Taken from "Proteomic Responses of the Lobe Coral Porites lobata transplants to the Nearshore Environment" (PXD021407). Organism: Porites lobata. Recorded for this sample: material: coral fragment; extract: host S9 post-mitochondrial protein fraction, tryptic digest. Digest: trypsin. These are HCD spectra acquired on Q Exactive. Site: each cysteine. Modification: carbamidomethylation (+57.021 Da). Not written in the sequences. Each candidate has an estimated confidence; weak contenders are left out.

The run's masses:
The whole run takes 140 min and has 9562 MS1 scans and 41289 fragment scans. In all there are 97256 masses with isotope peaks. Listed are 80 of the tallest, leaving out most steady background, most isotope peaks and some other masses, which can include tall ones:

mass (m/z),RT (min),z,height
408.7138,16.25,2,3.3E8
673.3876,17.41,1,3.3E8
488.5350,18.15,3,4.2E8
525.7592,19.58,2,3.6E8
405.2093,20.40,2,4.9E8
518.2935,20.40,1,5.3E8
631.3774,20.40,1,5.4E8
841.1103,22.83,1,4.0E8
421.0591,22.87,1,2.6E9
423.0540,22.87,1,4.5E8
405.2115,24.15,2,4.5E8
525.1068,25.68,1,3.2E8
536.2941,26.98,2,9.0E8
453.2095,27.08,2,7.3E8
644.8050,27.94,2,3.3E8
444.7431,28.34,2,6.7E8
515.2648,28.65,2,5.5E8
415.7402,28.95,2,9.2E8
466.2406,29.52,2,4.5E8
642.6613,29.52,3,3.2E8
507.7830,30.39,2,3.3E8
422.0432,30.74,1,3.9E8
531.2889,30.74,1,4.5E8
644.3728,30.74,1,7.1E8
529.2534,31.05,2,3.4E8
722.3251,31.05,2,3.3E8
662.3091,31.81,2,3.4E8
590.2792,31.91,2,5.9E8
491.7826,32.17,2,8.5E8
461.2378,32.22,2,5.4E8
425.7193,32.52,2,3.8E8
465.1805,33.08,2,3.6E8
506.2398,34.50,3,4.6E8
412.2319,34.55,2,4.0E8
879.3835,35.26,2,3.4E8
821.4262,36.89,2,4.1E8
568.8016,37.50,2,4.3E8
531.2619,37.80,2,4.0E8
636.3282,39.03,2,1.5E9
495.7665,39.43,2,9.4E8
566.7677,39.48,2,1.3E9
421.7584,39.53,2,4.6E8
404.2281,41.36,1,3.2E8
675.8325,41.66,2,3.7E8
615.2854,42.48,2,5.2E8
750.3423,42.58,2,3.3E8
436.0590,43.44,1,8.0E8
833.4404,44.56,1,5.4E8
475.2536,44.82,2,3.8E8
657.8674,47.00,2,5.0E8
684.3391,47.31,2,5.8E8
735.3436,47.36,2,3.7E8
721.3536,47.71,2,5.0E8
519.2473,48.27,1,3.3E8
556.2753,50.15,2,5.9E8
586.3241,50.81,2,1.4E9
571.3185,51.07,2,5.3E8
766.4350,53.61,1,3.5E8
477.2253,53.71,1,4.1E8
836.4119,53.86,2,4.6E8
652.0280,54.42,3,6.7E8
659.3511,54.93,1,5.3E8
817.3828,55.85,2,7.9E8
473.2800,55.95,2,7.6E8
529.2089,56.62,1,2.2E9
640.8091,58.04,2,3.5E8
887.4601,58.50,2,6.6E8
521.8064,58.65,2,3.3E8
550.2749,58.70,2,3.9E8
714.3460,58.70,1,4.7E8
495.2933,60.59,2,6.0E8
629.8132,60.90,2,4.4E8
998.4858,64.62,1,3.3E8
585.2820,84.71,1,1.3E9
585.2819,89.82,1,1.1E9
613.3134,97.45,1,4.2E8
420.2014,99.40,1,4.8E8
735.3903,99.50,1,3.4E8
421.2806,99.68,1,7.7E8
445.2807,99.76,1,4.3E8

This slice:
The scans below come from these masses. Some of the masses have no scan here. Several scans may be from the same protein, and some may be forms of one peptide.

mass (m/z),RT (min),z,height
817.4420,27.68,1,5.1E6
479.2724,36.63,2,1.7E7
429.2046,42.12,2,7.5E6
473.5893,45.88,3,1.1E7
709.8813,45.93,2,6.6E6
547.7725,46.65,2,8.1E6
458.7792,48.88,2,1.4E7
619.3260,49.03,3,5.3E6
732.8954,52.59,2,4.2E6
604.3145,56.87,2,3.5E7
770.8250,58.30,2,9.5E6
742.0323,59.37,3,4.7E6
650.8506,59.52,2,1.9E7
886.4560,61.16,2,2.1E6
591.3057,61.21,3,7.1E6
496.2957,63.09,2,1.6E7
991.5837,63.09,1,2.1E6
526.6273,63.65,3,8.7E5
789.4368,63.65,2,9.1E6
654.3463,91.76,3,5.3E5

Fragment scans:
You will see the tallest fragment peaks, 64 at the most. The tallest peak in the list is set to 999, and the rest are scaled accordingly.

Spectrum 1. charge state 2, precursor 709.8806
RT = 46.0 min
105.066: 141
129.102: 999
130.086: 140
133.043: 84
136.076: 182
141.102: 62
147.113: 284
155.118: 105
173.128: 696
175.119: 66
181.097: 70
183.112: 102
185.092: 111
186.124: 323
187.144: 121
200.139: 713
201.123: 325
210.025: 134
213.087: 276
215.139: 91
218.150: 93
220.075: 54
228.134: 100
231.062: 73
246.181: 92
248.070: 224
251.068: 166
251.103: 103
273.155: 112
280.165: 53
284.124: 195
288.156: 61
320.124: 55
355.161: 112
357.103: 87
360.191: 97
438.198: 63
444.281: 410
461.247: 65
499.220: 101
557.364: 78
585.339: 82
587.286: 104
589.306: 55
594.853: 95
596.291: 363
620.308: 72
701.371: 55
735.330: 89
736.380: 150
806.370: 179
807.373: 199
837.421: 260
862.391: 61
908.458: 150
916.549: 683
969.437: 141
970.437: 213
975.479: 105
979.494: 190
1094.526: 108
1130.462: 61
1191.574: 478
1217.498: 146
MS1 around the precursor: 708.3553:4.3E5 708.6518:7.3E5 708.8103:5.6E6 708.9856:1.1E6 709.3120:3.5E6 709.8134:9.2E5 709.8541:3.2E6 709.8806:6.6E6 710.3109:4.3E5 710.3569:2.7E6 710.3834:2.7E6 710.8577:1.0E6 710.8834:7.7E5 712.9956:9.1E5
Labelled peaks: y1 at 147.113; y2 at 246.181; y4 at 444.281; y5 at 557.364; y8 at 916.549; y11++ at 594.853; b2 at 231.062; b8 at 862.391; b9 at 975.479; b11++ at 587.286; y1-H2O at 129.102; y1-NH3 at 130.086; b4-H2O at 357.103; precursor-NH3++ at 701.371; internal SGK at 273.155; internal PYV at 360.191; imm(Y) at 136.076
Possible identities:
1) DDSGKPYVLPTVK (secure, 99%)
From: Aspartate aminotransferase (PLOB_00025903, A0ABN8RS65)
Likely interfering peptide: NIPDAATFQTNAR, charge 2, m/z 709.85; its peaks: y1 at 175.119; b2 at 228.134; y4 at 461.247; y5 at 589.306; y7 at 837.421; y8 at 908.458; y9 at 979.494; y10 at 1094.526; y11 at 1191.574

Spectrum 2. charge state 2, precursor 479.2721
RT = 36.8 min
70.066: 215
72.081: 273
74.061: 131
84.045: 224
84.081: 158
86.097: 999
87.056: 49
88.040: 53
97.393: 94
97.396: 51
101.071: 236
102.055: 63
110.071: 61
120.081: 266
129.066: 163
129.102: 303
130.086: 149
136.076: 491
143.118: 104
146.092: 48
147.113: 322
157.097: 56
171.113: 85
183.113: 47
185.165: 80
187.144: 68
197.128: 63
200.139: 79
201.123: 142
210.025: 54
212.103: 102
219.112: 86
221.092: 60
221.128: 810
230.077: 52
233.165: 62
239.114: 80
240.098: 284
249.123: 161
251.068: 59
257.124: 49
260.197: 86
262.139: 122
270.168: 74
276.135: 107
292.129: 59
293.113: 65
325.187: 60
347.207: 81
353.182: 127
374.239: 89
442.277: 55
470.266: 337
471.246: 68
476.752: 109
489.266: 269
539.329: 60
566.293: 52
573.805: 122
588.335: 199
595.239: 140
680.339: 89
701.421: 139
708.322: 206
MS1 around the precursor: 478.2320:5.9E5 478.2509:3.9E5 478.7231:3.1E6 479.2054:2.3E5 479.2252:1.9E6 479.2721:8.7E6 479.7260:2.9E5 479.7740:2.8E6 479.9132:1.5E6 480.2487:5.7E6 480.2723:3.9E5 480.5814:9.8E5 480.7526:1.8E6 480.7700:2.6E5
Labelled peaks: y1 at 147.113; y2 at 260.197; y3 at 374.239; y4 at 489.266; y5 at 588.335; y6 at 701.421; b2 at 257.124; y1-H2O at 129.102; y1-NH3 at 130.086; b2-H2O at 239.114; b2-NH3 at 240.098; b3-NH3 at 353.182; b5-H2O at 566.293; b6-H2O at 680.339; a1 at 101.071; precursor-H2O++ at 470.266; imm(V) at 72.081; imm(Q-NH3) at 84.045; imm(K-NH3) at 84.081; imm(L/I) at 86.097; imm(N) at 87.056; imm(D) at 88.040
Possible identities:
1) QQLVDNLK (secure, 99%)
From: Aspartate aminotransferase (PLOB_00025903, A0ABN8RS65)

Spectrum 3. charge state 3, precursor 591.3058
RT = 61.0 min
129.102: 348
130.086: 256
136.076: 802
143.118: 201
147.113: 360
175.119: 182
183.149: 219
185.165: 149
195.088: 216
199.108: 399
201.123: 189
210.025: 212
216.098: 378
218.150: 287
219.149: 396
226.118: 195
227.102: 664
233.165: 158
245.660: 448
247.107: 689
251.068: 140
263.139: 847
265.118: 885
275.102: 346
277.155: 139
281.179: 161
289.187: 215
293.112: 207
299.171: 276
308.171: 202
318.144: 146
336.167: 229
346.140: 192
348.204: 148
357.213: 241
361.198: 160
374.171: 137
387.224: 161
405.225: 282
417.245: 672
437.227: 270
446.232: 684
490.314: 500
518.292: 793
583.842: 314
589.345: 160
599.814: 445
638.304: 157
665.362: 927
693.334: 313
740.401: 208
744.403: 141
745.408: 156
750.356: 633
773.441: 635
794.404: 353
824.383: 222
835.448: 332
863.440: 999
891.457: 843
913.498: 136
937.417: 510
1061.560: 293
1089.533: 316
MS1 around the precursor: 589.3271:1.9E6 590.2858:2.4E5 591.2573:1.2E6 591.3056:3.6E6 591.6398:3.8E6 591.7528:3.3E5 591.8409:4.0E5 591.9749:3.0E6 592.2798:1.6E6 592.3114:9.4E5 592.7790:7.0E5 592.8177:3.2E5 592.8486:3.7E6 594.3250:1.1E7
Labelled peaks: y1 at 147.113; y2 at 218.150; y3 at 289.187; y5 at 417.245; y6 at 518.292; y7 at 665.362; y8 at 794.404; y9 at 891.457; y9++ at 446.232; y11 at 1061.560; y12++ at 599.814; y15++ at 740.401; b2 at 293.112; y1-H2O at 129.102; y1-NH3 at 130.086; y2-NH3 at 201.123; y9-H2O++ at 437.227; b2-H2O at 275.102; b3-H2O at 346.140; b6-H2O at 693.334; b7-H2O at 750.356; b8-H2O at 863.440; b10-H2O at 1089.533; a2 at 265.118; internal HG at 195.088; internal PE-CO at 199.108; internal PE at 227.102; internal IHG at 308.171; internal PIH at 348.204; internal PEF at 374.171; internal PIHG at 405.225; imm(Y) at 136.076
Possible identities:
1) EYAPIHGLPEFTGAAAK (secure, 99%)
From: Aspartate aminotransferase (PLOB_00025903, A0ABN8RS65)

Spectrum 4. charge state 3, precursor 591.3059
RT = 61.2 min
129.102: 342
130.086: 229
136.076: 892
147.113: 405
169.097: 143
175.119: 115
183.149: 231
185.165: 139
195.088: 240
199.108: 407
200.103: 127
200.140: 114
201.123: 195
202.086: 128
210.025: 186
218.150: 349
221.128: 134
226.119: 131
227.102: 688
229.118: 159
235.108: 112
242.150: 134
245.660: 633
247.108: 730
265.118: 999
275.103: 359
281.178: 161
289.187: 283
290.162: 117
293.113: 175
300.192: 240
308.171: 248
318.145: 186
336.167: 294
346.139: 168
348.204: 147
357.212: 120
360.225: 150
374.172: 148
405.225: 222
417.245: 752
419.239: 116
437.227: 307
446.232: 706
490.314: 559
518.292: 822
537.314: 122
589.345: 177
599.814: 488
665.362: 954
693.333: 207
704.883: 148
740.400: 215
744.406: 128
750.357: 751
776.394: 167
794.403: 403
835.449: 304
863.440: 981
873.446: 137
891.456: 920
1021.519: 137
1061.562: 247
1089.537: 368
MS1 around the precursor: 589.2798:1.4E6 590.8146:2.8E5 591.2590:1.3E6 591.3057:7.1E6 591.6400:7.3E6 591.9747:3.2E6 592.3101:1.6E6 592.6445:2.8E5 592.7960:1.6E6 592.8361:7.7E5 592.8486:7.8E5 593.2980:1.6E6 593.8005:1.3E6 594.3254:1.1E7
Same precursor as scan 3 and at about the same time. Recurring here: scan 3's y6, y7, y8, y9, y9++, y11, y12++ and y15++.
Labelled peaks: y1 at 147.113; y2 at 218.150; y3 at 289.187; y4 at 360.225; y5 at 417.245; y6 at 518.292; y7 at 665.362; y8 at 794.403; y9 at 891.456; y9++ at 446.232; y11 at 1061.562; y12++ at 599.814; y14++ at 704.883; y15++ at 740.400; b2 at 293.113; y1-H2O at 129.102; y1-NH3 at 130.086; y2-H2O at 200.140; y2-NH3 at 201.123; y8-H2O at 776.394; y9-H2O at 873.446; y9-H2O++ at 437.227; b2-H2O at 275.103; b3-H2O at 346.139; b6-H2O at 693.333; b7-H2O at 750.357; b8-H2O at 863.440; b10-H2O at 1089.537; a2 at 265.118; internal AP at 169.097; internal HG at 195.088; internal PE-CO at 199.108; internal GAA at 200.103; internal PE at 227.102; internal YA at 235.108; internal IHG at 308.171; internal PIH at 348.204; internal PEF at 374.172; internal PIHG at 405.225; internal APIH at 419.239; imm(Y) at 136.076
Possible identities:
1) EYAPIHGLPEFTGAAAK (secure, 99%)
From: Aspartate aminotransferase (PLOB_00025903, A0ABN8RS65)

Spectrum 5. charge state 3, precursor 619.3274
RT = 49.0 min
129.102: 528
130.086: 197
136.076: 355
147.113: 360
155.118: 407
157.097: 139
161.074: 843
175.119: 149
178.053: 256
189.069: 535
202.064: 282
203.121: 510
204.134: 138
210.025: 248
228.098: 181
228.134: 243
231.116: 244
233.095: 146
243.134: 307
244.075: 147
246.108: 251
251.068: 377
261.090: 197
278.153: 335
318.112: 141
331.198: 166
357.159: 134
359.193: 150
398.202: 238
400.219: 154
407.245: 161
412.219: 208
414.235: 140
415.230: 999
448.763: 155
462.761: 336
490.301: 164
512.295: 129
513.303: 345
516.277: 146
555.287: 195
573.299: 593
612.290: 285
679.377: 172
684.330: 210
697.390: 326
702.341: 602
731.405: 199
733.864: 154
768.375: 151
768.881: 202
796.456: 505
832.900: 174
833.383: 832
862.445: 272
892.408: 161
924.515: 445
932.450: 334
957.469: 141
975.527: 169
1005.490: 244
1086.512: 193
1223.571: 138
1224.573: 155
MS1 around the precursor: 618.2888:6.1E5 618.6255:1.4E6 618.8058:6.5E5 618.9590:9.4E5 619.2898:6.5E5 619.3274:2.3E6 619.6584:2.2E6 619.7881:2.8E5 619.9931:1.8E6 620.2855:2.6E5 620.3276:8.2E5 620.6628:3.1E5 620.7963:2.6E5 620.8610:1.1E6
Labelled peaks: y1 at 147.113; y2 at 204.134; y4 at 415.230; y5 at 516.277; y6 at 573.299; y7 at 702.341; y8 at 833.383; y9 at 932.450; b2 at 157.097; b4 at 400.219; b5 at 513.303; b7 at 697.390; b8 at 796.456; b9 at 924.515; b9++ at 462.761; b10++ at 512.295; y1-NH3 at 130.086; y4-NH3 at 398.202; y6-H2O at 555.287; y7-H2O at 684.330; b7-H2O at 679.377; a2 at 129.102; internal VM-CO at 203.121; internal VQ at 228.134; internal VM at 231.116; internal ME-CO at 233.095; internal ME at 261.090; internal MEG at 318.112; internal PSVQ at 412.219; internal GDKL at 414.235
Possible identities:
1) VGDKLPSVQVMEGTPNGK (secure, 99%)
From: Peroxiredoxin-5 (PLOB_00022057, A0ABN8NMZ8)

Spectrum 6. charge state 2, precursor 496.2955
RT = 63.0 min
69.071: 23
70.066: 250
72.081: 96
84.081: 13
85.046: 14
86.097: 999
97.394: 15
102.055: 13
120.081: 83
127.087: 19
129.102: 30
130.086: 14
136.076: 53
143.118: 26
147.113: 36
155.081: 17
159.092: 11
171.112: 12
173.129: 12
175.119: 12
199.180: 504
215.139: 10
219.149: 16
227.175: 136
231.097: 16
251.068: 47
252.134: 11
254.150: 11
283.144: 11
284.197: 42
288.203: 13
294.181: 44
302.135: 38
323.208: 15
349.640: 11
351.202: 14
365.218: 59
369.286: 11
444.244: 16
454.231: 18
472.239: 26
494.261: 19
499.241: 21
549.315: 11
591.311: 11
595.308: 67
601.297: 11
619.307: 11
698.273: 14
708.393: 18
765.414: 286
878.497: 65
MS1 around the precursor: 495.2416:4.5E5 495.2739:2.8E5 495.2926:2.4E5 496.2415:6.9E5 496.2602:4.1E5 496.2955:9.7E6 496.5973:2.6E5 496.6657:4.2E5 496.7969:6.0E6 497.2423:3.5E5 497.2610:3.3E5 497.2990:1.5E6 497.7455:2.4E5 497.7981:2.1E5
Labelled peaks: y1 at 147.113; y2 at 294.181; y3 at 365.218; y4 at 494.261; y5 at 595.308; y6 at 708.393; y7 at 765.414; y8 at 878.497; b2 at 227.175; b3 at 284.197; y1-H2O at 129.102; y1-NH3 at 130.086; a2 at 199.180; internal LG-CO at 143.118; internal LG at 171.112; internal IT at 215.139; internal TE at 231.097; internal TEA at 302.135; imm(K-NH3) at 84.081; imm(L/I) at 86.097; imm(E) at 102.055; imm(F) at 120.081
Possible identities:
1) ILGITEAFK (secure, 99%)
From: Aspartate aminotransferase (PLOB_00025903, A0ABN8RS65)

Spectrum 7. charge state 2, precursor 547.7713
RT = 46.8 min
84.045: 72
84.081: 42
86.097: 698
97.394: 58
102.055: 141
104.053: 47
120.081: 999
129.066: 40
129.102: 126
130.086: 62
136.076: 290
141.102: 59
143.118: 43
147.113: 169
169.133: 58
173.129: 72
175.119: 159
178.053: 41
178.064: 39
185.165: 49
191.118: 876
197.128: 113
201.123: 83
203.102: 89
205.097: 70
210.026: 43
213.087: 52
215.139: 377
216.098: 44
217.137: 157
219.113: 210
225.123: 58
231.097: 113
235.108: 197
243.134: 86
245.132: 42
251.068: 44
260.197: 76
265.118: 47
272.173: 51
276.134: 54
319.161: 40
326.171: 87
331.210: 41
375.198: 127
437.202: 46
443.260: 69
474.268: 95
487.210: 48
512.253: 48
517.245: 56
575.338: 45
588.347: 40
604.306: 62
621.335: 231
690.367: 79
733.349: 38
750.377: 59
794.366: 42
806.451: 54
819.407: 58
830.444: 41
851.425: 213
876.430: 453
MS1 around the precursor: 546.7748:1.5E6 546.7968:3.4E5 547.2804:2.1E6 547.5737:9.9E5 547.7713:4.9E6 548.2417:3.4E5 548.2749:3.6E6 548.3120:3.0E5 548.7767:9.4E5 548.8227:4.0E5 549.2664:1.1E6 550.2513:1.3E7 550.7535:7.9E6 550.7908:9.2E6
Labelled peaks: y1 at 147.113; y2 at 260.197; y5 at 575.338; y6 at 690.367; y7 at 819.407; y8 at 876.430; y9++ at 512.253; b2 at 219.113; b3 at 276.134; y1-H2O at 129.102; y1-NH3 at 130.086; a2 at 191.118; internal FG at 205.097; imm(E-H2O) at 84.045; imm(K-NH3) at 84.081; imm(L/I) at 86.097; imm(E) at 102.055; imm(F) at 120.081
Possible identities:
1) AFGEDSDIIK (secure, 99%)
From: Aspartate aminotransferase (PLOB_00025903, A0ABN8RS65)

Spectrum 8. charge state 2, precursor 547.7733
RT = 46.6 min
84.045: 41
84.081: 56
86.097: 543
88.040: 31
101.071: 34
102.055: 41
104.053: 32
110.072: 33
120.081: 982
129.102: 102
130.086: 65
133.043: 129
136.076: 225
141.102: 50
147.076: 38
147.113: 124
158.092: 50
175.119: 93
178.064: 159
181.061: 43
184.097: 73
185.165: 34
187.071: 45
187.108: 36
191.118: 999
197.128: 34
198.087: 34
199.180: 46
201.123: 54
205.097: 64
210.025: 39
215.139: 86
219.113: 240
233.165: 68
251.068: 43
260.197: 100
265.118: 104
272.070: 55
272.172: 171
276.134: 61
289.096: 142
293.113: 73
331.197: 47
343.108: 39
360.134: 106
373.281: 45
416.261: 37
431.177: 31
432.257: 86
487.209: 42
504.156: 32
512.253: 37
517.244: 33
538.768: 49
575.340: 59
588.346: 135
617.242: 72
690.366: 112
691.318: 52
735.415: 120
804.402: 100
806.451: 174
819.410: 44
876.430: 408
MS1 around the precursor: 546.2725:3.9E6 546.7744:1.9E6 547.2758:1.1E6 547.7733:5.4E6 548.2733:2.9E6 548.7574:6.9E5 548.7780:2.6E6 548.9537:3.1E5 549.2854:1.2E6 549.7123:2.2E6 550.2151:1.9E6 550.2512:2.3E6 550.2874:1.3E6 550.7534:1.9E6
Same precursor as scan 7 and at about the same time. The peaks in common include that scan's b3, y1, y2, y5, y6, y7, y8 and y9++.
Labelled peaks: y1 at 147.113; y2 at 260.197; y3 at 373.281; y5 at 575.340; y6 at 690.366; y7 at 819.410; y8 at 876.430; y9++ at 512.253; b2 at 219.113; b3 at 276.134; y1-H2O at 129.102; y1-NH3 at 130.086; a2 at 191.118; precursor-H2O++ at 538.768; internal GE at 187.071; internal FG at 205.097; internal DSDI at 431.177; imm(E-H2O) at 84.045; imm(K-NH3) at 84.081; imm(L/I) at 86.097; imm(D) at 88.040; imm(E) at 102.055; imm(F) at 120.081
Possible identities:
1) AFGEDSDIIK (secure, 99%)
From: Aspartate aminotransferase (PLOB_00025903, A0ABN8RS65)

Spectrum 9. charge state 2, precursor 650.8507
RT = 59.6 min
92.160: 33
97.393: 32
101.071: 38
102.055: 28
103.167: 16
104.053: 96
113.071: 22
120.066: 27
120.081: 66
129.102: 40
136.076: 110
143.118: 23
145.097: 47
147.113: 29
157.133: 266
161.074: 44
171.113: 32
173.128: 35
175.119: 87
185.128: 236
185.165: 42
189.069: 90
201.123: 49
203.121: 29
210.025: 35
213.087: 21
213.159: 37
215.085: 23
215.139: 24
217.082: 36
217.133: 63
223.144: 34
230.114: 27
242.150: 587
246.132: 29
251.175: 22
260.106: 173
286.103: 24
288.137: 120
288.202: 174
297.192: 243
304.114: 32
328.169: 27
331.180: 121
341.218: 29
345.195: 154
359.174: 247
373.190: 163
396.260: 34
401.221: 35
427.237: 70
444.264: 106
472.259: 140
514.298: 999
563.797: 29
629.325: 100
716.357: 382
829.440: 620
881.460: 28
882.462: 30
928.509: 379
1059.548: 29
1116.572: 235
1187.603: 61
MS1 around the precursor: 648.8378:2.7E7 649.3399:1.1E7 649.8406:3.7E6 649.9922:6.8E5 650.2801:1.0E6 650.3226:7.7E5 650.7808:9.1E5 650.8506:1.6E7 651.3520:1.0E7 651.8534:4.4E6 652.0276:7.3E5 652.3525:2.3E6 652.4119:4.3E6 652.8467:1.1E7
Labelled peaks: y1 at 175.119; y2 at 288.202; y4 at 514.298; y5 at 629.325; y6 at 716.357; y7 at 829.440; y8 at 928.509; y9 at 1059.548; y10 at 1116.572; y11 at 1187.603; b2 at 185.128; b3 at 242.150; b4 at 373.190; b5 at 472.259; a2 at 157.133; a4 at 345.195; a5 at 444.264; internal GM-CO at 161.074; internal LS-CO at 173.128; internal VL-CO at 185.165; internal GM at 189.069; internal LS at 201.123; internal DP at 213.087; internal VL at 213.159; internal AGM at 260.106; internal GMV at 288.137; internal AGMV at 359.174; internal GMVL at 401.221; imm(E) at 102.055; imm(M) at 104.053
Possible identities:
1) IAGMVLSDPELR (secure, 99%)
From: Aspartate aminotransferase (PLOB_00025903, A0ABN8RS65)

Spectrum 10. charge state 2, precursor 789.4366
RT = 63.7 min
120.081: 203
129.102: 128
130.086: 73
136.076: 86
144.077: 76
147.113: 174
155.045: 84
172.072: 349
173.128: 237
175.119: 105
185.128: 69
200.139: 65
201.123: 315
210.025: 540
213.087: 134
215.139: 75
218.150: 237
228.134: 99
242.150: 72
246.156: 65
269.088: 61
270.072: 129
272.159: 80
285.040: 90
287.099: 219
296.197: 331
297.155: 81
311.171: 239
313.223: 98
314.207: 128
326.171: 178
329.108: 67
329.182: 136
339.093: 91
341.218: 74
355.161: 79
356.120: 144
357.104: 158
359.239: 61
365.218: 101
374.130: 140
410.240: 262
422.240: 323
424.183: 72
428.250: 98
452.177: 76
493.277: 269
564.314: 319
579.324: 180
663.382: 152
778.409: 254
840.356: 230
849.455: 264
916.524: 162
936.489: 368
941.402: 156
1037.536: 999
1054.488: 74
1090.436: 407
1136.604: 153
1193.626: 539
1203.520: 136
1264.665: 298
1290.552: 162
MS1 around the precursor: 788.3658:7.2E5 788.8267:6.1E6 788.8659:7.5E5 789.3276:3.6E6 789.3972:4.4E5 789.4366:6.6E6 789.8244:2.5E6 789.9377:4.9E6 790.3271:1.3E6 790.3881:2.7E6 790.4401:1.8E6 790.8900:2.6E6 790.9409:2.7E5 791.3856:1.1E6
Labelled peaks: y1 at 175.119; y2 at 246.156; y3 at 359.239; y5 at 579.324; y8 at 849.455; y9 at 936.489; y10 at 1037.536; y11 at 1136.604; y12 at 1193.626; y13 at 1264.665; b2 at 201.123; b3 at 314.207; b3-H2O at 296.197; a2 at 173.128; internal AGV at 228.134; internal IAG at 242.150; internal SIA at 272.159; internal SIAG at 329.182; internal IAGV at 341.218; imm(Y) at 136.076
Possible identities:
1) ISIAGVTSGNVGYLAR (secure, 99%)
From: Aspartate aminotransferase (PLOB_00025903, A0ABN8RS65)

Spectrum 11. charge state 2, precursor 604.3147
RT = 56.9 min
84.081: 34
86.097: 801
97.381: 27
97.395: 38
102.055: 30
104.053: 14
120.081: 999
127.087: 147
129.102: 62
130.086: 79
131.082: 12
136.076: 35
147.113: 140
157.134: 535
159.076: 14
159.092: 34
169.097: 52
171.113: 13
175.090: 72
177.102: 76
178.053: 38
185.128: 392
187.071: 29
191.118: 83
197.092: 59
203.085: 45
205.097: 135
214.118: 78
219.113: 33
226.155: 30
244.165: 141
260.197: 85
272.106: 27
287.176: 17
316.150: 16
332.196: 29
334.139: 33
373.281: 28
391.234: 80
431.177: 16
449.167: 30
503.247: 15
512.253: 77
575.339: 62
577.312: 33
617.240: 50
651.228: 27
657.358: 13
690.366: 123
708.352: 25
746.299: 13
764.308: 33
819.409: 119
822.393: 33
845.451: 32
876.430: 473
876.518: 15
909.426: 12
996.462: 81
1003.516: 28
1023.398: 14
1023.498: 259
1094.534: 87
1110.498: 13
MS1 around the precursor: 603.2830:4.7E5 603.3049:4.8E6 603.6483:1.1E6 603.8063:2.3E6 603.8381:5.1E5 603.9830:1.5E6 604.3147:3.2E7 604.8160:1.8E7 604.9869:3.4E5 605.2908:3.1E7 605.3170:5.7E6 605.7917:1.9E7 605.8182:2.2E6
Relative to scan 8, this peptide measures about 113.08 Da heavier. Recurring here: scan 8's y1, y2, y3, y5, y6, y7, y8 and y9++. Shifted by that mass: that scan's b2 to 332.196 (b3 here).
Labelled peaks: y1 at 147.113; y2 at 260.197; y3 at 373.281; y5 at 575.339; y6 at 690.366; y7 at 819.409; y8 at 876.430; y9 at 1023.498; y9++ at 512.253; y10 at 1094.534; b2 at 185.128; b3 at 332.196; y1-H2O at 129.102; y1-NH3 at 130.086; y9-H2O++ at 503.247; a2 at 157.134; internal GE-CO at 159.076; internal FG-CO at 177.102; internal GE at 187.071; internal AF-CO at 191.118; internal FG at 205.097; internal AF at 219.113; internal SDI at 316.150; internal FGE at 334.139; internal DSDI at 431.177; internal FGED at 449.167; imm(K-NH3) at 84.081; imm(L/I) at 86.097; imm(E) at 102.055; imm(F) at 120.081
Possible identities:
1) LAFGEDSDIIK (secure, 99%)
From: Aspartate aminotransferase (PLOB_00025903, A0ABN8RS65)

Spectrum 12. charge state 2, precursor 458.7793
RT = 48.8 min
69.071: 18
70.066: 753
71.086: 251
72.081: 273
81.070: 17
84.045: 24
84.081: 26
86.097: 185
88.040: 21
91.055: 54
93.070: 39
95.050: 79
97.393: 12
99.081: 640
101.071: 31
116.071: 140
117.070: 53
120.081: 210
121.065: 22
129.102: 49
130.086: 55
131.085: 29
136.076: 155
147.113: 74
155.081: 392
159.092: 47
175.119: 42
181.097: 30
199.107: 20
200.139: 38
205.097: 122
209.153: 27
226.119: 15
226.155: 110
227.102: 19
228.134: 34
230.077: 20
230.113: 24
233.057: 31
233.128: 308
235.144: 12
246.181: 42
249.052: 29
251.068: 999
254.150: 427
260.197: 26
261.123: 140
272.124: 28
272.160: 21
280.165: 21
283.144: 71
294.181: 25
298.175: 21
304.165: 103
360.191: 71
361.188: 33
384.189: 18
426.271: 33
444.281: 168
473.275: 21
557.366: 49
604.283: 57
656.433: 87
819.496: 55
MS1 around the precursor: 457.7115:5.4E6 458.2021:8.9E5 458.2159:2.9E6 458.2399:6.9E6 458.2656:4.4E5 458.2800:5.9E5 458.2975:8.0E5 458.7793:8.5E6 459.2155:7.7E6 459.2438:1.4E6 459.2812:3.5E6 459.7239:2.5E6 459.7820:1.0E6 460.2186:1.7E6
Relative to scan 1, this peptide measures about 502.20 Da lighter. Recurring here: scan 1's y1, y2, y4 and y5. Shifted by that mass: that scan's b8 to 360.191 (b3 here), b9 to 473.275 (b4 here).
Labelled peaks: y1 at 147.113; y2 at 246.181; y4 at 444.281; y5 at 557.366; y6 at 656.433; y7 at 819.496; b2 at 261.123; b3 at 360.191; b4 at 473.275; y1-H2O at 129.102; y1-NH3 at 130.086; y4-H2O at 426.271; a2 at 233.128; internal PTV-H2O at 280.165; internal PTV at 298.175; imm(P) at 70.066; imm(V) at 72.081; imm(K-NH3) at 84.081; imm(L/I) at 86.097; imm(Y) at 136.076
Possible identities:
1) PYVLPTVK (probable, 90%)
From: Aspartate aminotransferase (PLOB_00025903, A0ABN8RS65)

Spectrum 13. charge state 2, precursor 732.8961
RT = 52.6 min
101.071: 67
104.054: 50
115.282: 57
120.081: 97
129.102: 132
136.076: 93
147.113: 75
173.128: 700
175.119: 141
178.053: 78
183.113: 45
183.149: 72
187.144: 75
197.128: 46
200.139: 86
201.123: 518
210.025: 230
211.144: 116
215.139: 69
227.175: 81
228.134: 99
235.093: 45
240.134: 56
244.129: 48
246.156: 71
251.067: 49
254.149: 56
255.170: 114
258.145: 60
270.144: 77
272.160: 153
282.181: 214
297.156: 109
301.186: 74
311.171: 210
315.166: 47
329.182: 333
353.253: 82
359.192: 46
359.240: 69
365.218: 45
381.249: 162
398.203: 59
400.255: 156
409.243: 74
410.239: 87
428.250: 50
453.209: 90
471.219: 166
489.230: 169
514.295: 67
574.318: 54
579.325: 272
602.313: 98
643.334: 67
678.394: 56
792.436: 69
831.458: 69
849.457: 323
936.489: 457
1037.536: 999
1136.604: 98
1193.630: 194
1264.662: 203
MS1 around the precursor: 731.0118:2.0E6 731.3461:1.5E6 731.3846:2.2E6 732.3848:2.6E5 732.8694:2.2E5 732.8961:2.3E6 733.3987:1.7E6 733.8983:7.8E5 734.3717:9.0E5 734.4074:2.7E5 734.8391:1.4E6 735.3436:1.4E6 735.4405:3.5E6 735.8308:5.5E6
Compared with scan 10, this peptide measures about 113.08 Da lighter. The peaks in common include scan 10's y3, y5, y8, y9, y10, y11, y12 and y13. Shifted by that mass: that scan's b3 to 201.123 (b2 here).
Labelled peaks: y1 at 175.119; y2 at 246.156; y3 at 359.240; y5 at 579.325; y6 at 678.394; y7 at 792.436; y8 at 849.457; y9 at 936.489; y10 at 1037.536; y11 at 1136.604; y12 at 1193.630; y13 at 1264.662; b2 at 201.123; b3 at 272.160; b4 at 329.182; b5 at 428.250; b2-H2O at 183.113; b3-H2O at 254.149; b4-H2O at 311.171; b5-H2O at 410.239; a2 at 173.128; a4 at 301.186; a5 at 400.255; internal AGV at 228.134; internal GVT-H2O at 240.134; internal GVT at 258.145; imm(Y) at 136.076
Possible identities:
1) SIAGVTSGNVGYLAR (secure, 99%)
From: Aspartate aminotransferase (PLOB_00025903, A0ABN8RS65)

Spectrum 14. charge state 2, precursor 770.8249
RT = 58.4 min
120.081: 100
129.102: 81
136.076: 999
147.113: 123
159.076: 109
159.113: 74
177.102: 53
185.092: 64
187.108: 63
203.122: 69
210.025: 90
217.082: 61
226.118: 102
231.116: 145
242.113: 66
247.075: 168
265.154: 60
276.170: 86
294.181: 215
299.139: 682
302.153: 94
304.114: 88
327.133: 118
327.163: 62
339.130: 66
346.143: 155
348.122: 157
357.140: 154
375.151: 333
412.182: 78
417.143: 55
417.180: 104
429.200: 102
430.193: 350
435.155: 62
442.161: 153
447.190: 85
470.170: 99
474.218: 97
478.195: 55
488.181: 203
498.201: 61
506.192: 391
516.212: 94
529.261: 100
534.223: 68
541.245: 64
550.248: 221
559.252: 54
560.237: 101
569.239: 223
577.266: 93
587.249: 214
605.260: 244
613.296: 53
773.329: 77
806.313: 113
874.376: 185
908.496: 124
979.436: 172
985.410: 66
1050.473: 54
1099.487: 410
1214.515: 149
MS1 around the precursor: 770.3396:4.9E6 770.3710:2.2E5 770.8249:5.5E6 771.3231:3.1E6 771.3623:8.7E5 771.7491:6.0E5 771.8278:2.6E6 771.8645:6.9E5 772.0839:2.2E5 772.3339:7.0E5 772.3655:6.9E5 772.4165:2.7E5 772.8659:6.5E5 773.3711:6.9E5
Labelled peaks: y1 at 147.113; y2 at 294.181; y5 at 613.296; y6 at 773.329; y7 at 874.376; y9 at 1099.487; y9++ at 550.248; y10 at 1214.515; b2 at 327.133; b3 at 442.161; y1-H2O at 129.102; y2-H2O at 276.170; y8-NH3 at 985.410; y9-H2O++ at 541.245; a2 at 299.139; internal PQT at 327.163; imm(F) at 120.081; imm(Y) at 136.076
Possible identities:
1) YYDPQTCGFDFK (secure, 99%)
From: Aspartate aminotransferase (PLOB_00025903, A0ABN8RS65)

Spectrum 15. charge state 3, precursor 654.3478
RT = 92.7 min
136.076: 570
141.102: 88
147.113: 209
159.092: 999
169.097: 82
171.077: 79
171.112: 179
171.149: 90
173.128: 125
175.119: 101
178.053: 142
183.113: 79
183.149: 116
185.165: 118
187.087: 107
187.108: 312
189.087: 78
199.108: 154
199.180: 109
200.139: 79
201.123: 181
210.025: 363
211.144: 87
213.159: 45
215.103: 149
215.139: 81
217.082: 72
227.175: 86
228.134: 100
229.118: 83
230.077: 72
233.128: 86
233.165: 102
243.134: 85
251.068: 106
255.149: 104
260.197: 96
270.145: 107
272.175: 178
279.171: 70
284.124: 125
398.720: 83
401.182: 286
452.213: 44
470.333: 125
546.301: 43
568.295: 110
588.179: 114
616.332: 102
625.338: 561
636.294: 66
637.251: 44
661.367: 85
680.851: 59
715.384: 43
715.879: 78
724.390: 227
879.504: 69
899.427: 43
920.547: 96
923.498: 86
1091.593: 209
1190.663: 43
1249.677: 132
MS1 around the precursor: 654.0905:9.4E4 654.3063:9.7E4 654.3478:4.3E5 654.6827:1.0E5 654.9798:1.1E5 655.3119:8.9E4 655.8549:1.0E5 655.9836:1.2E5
Labelled peaks: y1 at 147.113; y2 at 260.197; y4 at 470.333; y8 at 879.504; y11 at 1249.677; y11++ at 625.338; y13++ at 724.390; y16++ at 923.498; b2 at 215.103; b3 at 401.182; y10-NH3++ at 568.295; y11-H2O++ at 616.332; y13-H2O++ at 715.384; y13-NH3++ at 715.879; a2 at 187.108; internal PT-CO at 171.112; internal LP-CO at 183.149; internal PT at 199.108; internal IL-CO at 199.180; internal LP at 211.144; internal IL at 227.175; imm(W) at 159.092
Possible identities:
1) DVWLPTPSWGNHTPILK (secure, 99%)
From: Aspartate aminotransferase (PLOB_00025903, A0ABN8RS65)

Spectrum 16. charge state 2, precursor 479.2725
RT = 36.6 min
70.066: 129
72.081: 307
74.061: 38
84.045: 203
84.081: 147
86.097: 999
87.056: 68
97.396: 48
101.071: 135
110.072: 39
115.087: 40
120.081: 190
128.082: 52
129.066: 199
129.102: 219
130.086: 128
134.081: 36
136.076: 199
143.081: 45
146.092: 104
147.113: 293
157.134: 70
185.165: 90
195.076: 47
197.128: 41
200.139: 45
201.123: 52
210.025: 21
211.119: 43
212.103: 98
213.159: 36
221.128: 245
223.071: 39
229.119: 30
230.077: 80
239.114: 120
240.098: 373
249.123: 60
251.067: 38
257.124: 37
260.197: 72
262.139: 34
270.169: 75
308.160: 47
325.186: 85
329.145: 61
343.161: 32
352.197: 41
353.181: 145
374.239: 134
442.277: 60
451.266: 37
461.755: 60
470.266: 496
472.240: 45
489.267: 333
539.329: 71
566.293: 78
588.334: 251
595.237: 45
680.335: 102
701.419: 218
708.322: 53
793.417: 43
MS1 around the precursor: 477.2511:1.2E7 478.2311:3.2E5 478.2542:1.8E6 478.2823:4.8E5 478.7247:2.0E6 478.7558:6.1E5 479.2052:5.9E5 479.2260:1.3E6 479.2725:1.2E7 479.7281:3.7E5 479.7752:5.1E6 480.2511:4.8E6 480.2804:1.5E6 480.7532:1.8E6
The same precursor as scan 2 and at about the same time. The peaks in common include scan 2's b2, y1, y2, y3, y4, y5 and y6.
Labelled peaks: y1 at 147.113; y2 at 260.197; y3 at 374.239; y4 at 489.267; y5 at 588.334; y6 at 701.419; b2 at 257.124; y1-H2O at 129.102; y1-NH3 at 130.086; y4-NH3 at 472.240; b2-H2O at 239.114; b2-NH3 at 240.098; b3-H2O at 352.197; b3-NH3 at 353.181; b4-H2O at 451.266; b5-H2O at 566.293; b6-H2O at 680.335; b7-H2O at 793.417; a1 at 101.071; precursor-H2O++ at 470.266; internal LV-CO at 185.165; internal LV at 213.159; internal DN at 230.077; internal VDN at 329.145; internal DNL at 343.161; imm(V) at 72.081; imm(Q-NH3) at 84.045; imm(K-NH3) at 84.081; imm(L/I) at 86.097; imm(N) at 87.056
Possible identities:
1) QQLVDNLK (secure, 99%)
From: Aspartate aminotransferase (PLOB_00025903, A0ABN8RS65)

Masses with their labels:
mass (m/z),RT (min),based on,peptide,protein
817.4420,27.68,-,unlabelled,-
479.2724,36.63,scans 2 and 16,QQLVDNLK,Aspartate aminotransferase (A0ABN8RS65)
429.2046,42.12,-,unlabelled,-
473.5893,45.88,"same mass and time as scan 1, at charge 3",DDSGKPYVLPTVK,Aspartate aminotransferase (A0ABN8RS65)
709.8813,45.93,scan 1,DDSGKPYVLPTVK,Aspartate aminotransferase (A0ABN8RS65)
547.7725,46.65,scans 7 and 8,AFGEDSDIIK,Aspartate aminotransferase (A0ABN8RS65)
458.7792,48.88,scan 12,PYVLPTVK,Aspartate aminotransferase (A0ABN8RS65)
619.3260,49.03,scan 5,VGDKLPSVQVMEGTPNGK,Peroxiredoxin-5 (A0ABN8NMZ8)
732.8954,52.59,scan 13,SIAGVTSGNVGYLAR,Aspartate aminotransferase (A0ABN8RS65)
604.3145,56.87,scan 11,LAFGEDSDIIK,Aspartate aminotransferase (A0ABN8RS65)
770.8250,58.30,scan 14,YYDPQTCGFDFK,Aspartate aminotransferase (A0ABN8RS65)
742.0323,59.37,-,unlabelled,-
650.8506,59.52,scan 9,IAGMVLSDPELR,Aspartate aminotransferase (A0ABN8RS65)
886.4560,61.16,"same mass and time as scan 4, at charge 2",EYAPIHGLPEFTGAAAK,Aspartate aminotransferase (A0ABN8RS65)
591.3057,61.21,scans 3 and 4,EYAPIHGLPEFTGAAAK,Aspartate aminotransferase (A0ABN8RS65)
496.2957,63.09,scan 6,ILGITEAFK,Aspartate aminotransferase (A0ABN8RS65)
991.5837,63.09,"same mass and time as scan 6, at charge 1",ILGITEAFK,Aspartate aminotransferase (A0ABN8RS65)
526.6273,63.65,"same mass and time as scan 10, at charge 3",ISIAGVTSGNVGYLAR,Aspartate aminotransferase (A0ABN8RS65)
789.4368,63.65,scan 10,ISIAGVTSGNVGYLAR,Aspartate aminotransferase (A0ABN8RS65)
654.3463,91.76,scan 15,DVWLPTPSWGNHTPILK,Aspartate aminotransferase (A0ABN8RS65)

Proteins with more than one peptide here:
- Scans 1, 2, 3, 4, 6, 7, 8, 9, 10, 11, 12, 13, 14, 15 and 16: 12 peptides of Aspartate aminotransferase (PLOB_00025903, A0ABN8RS65). These scans cover residues 75-83, 100-112, 126-153, 185-201, 212-223, 357-368, 387-394 and 439-454 of its 461 residues.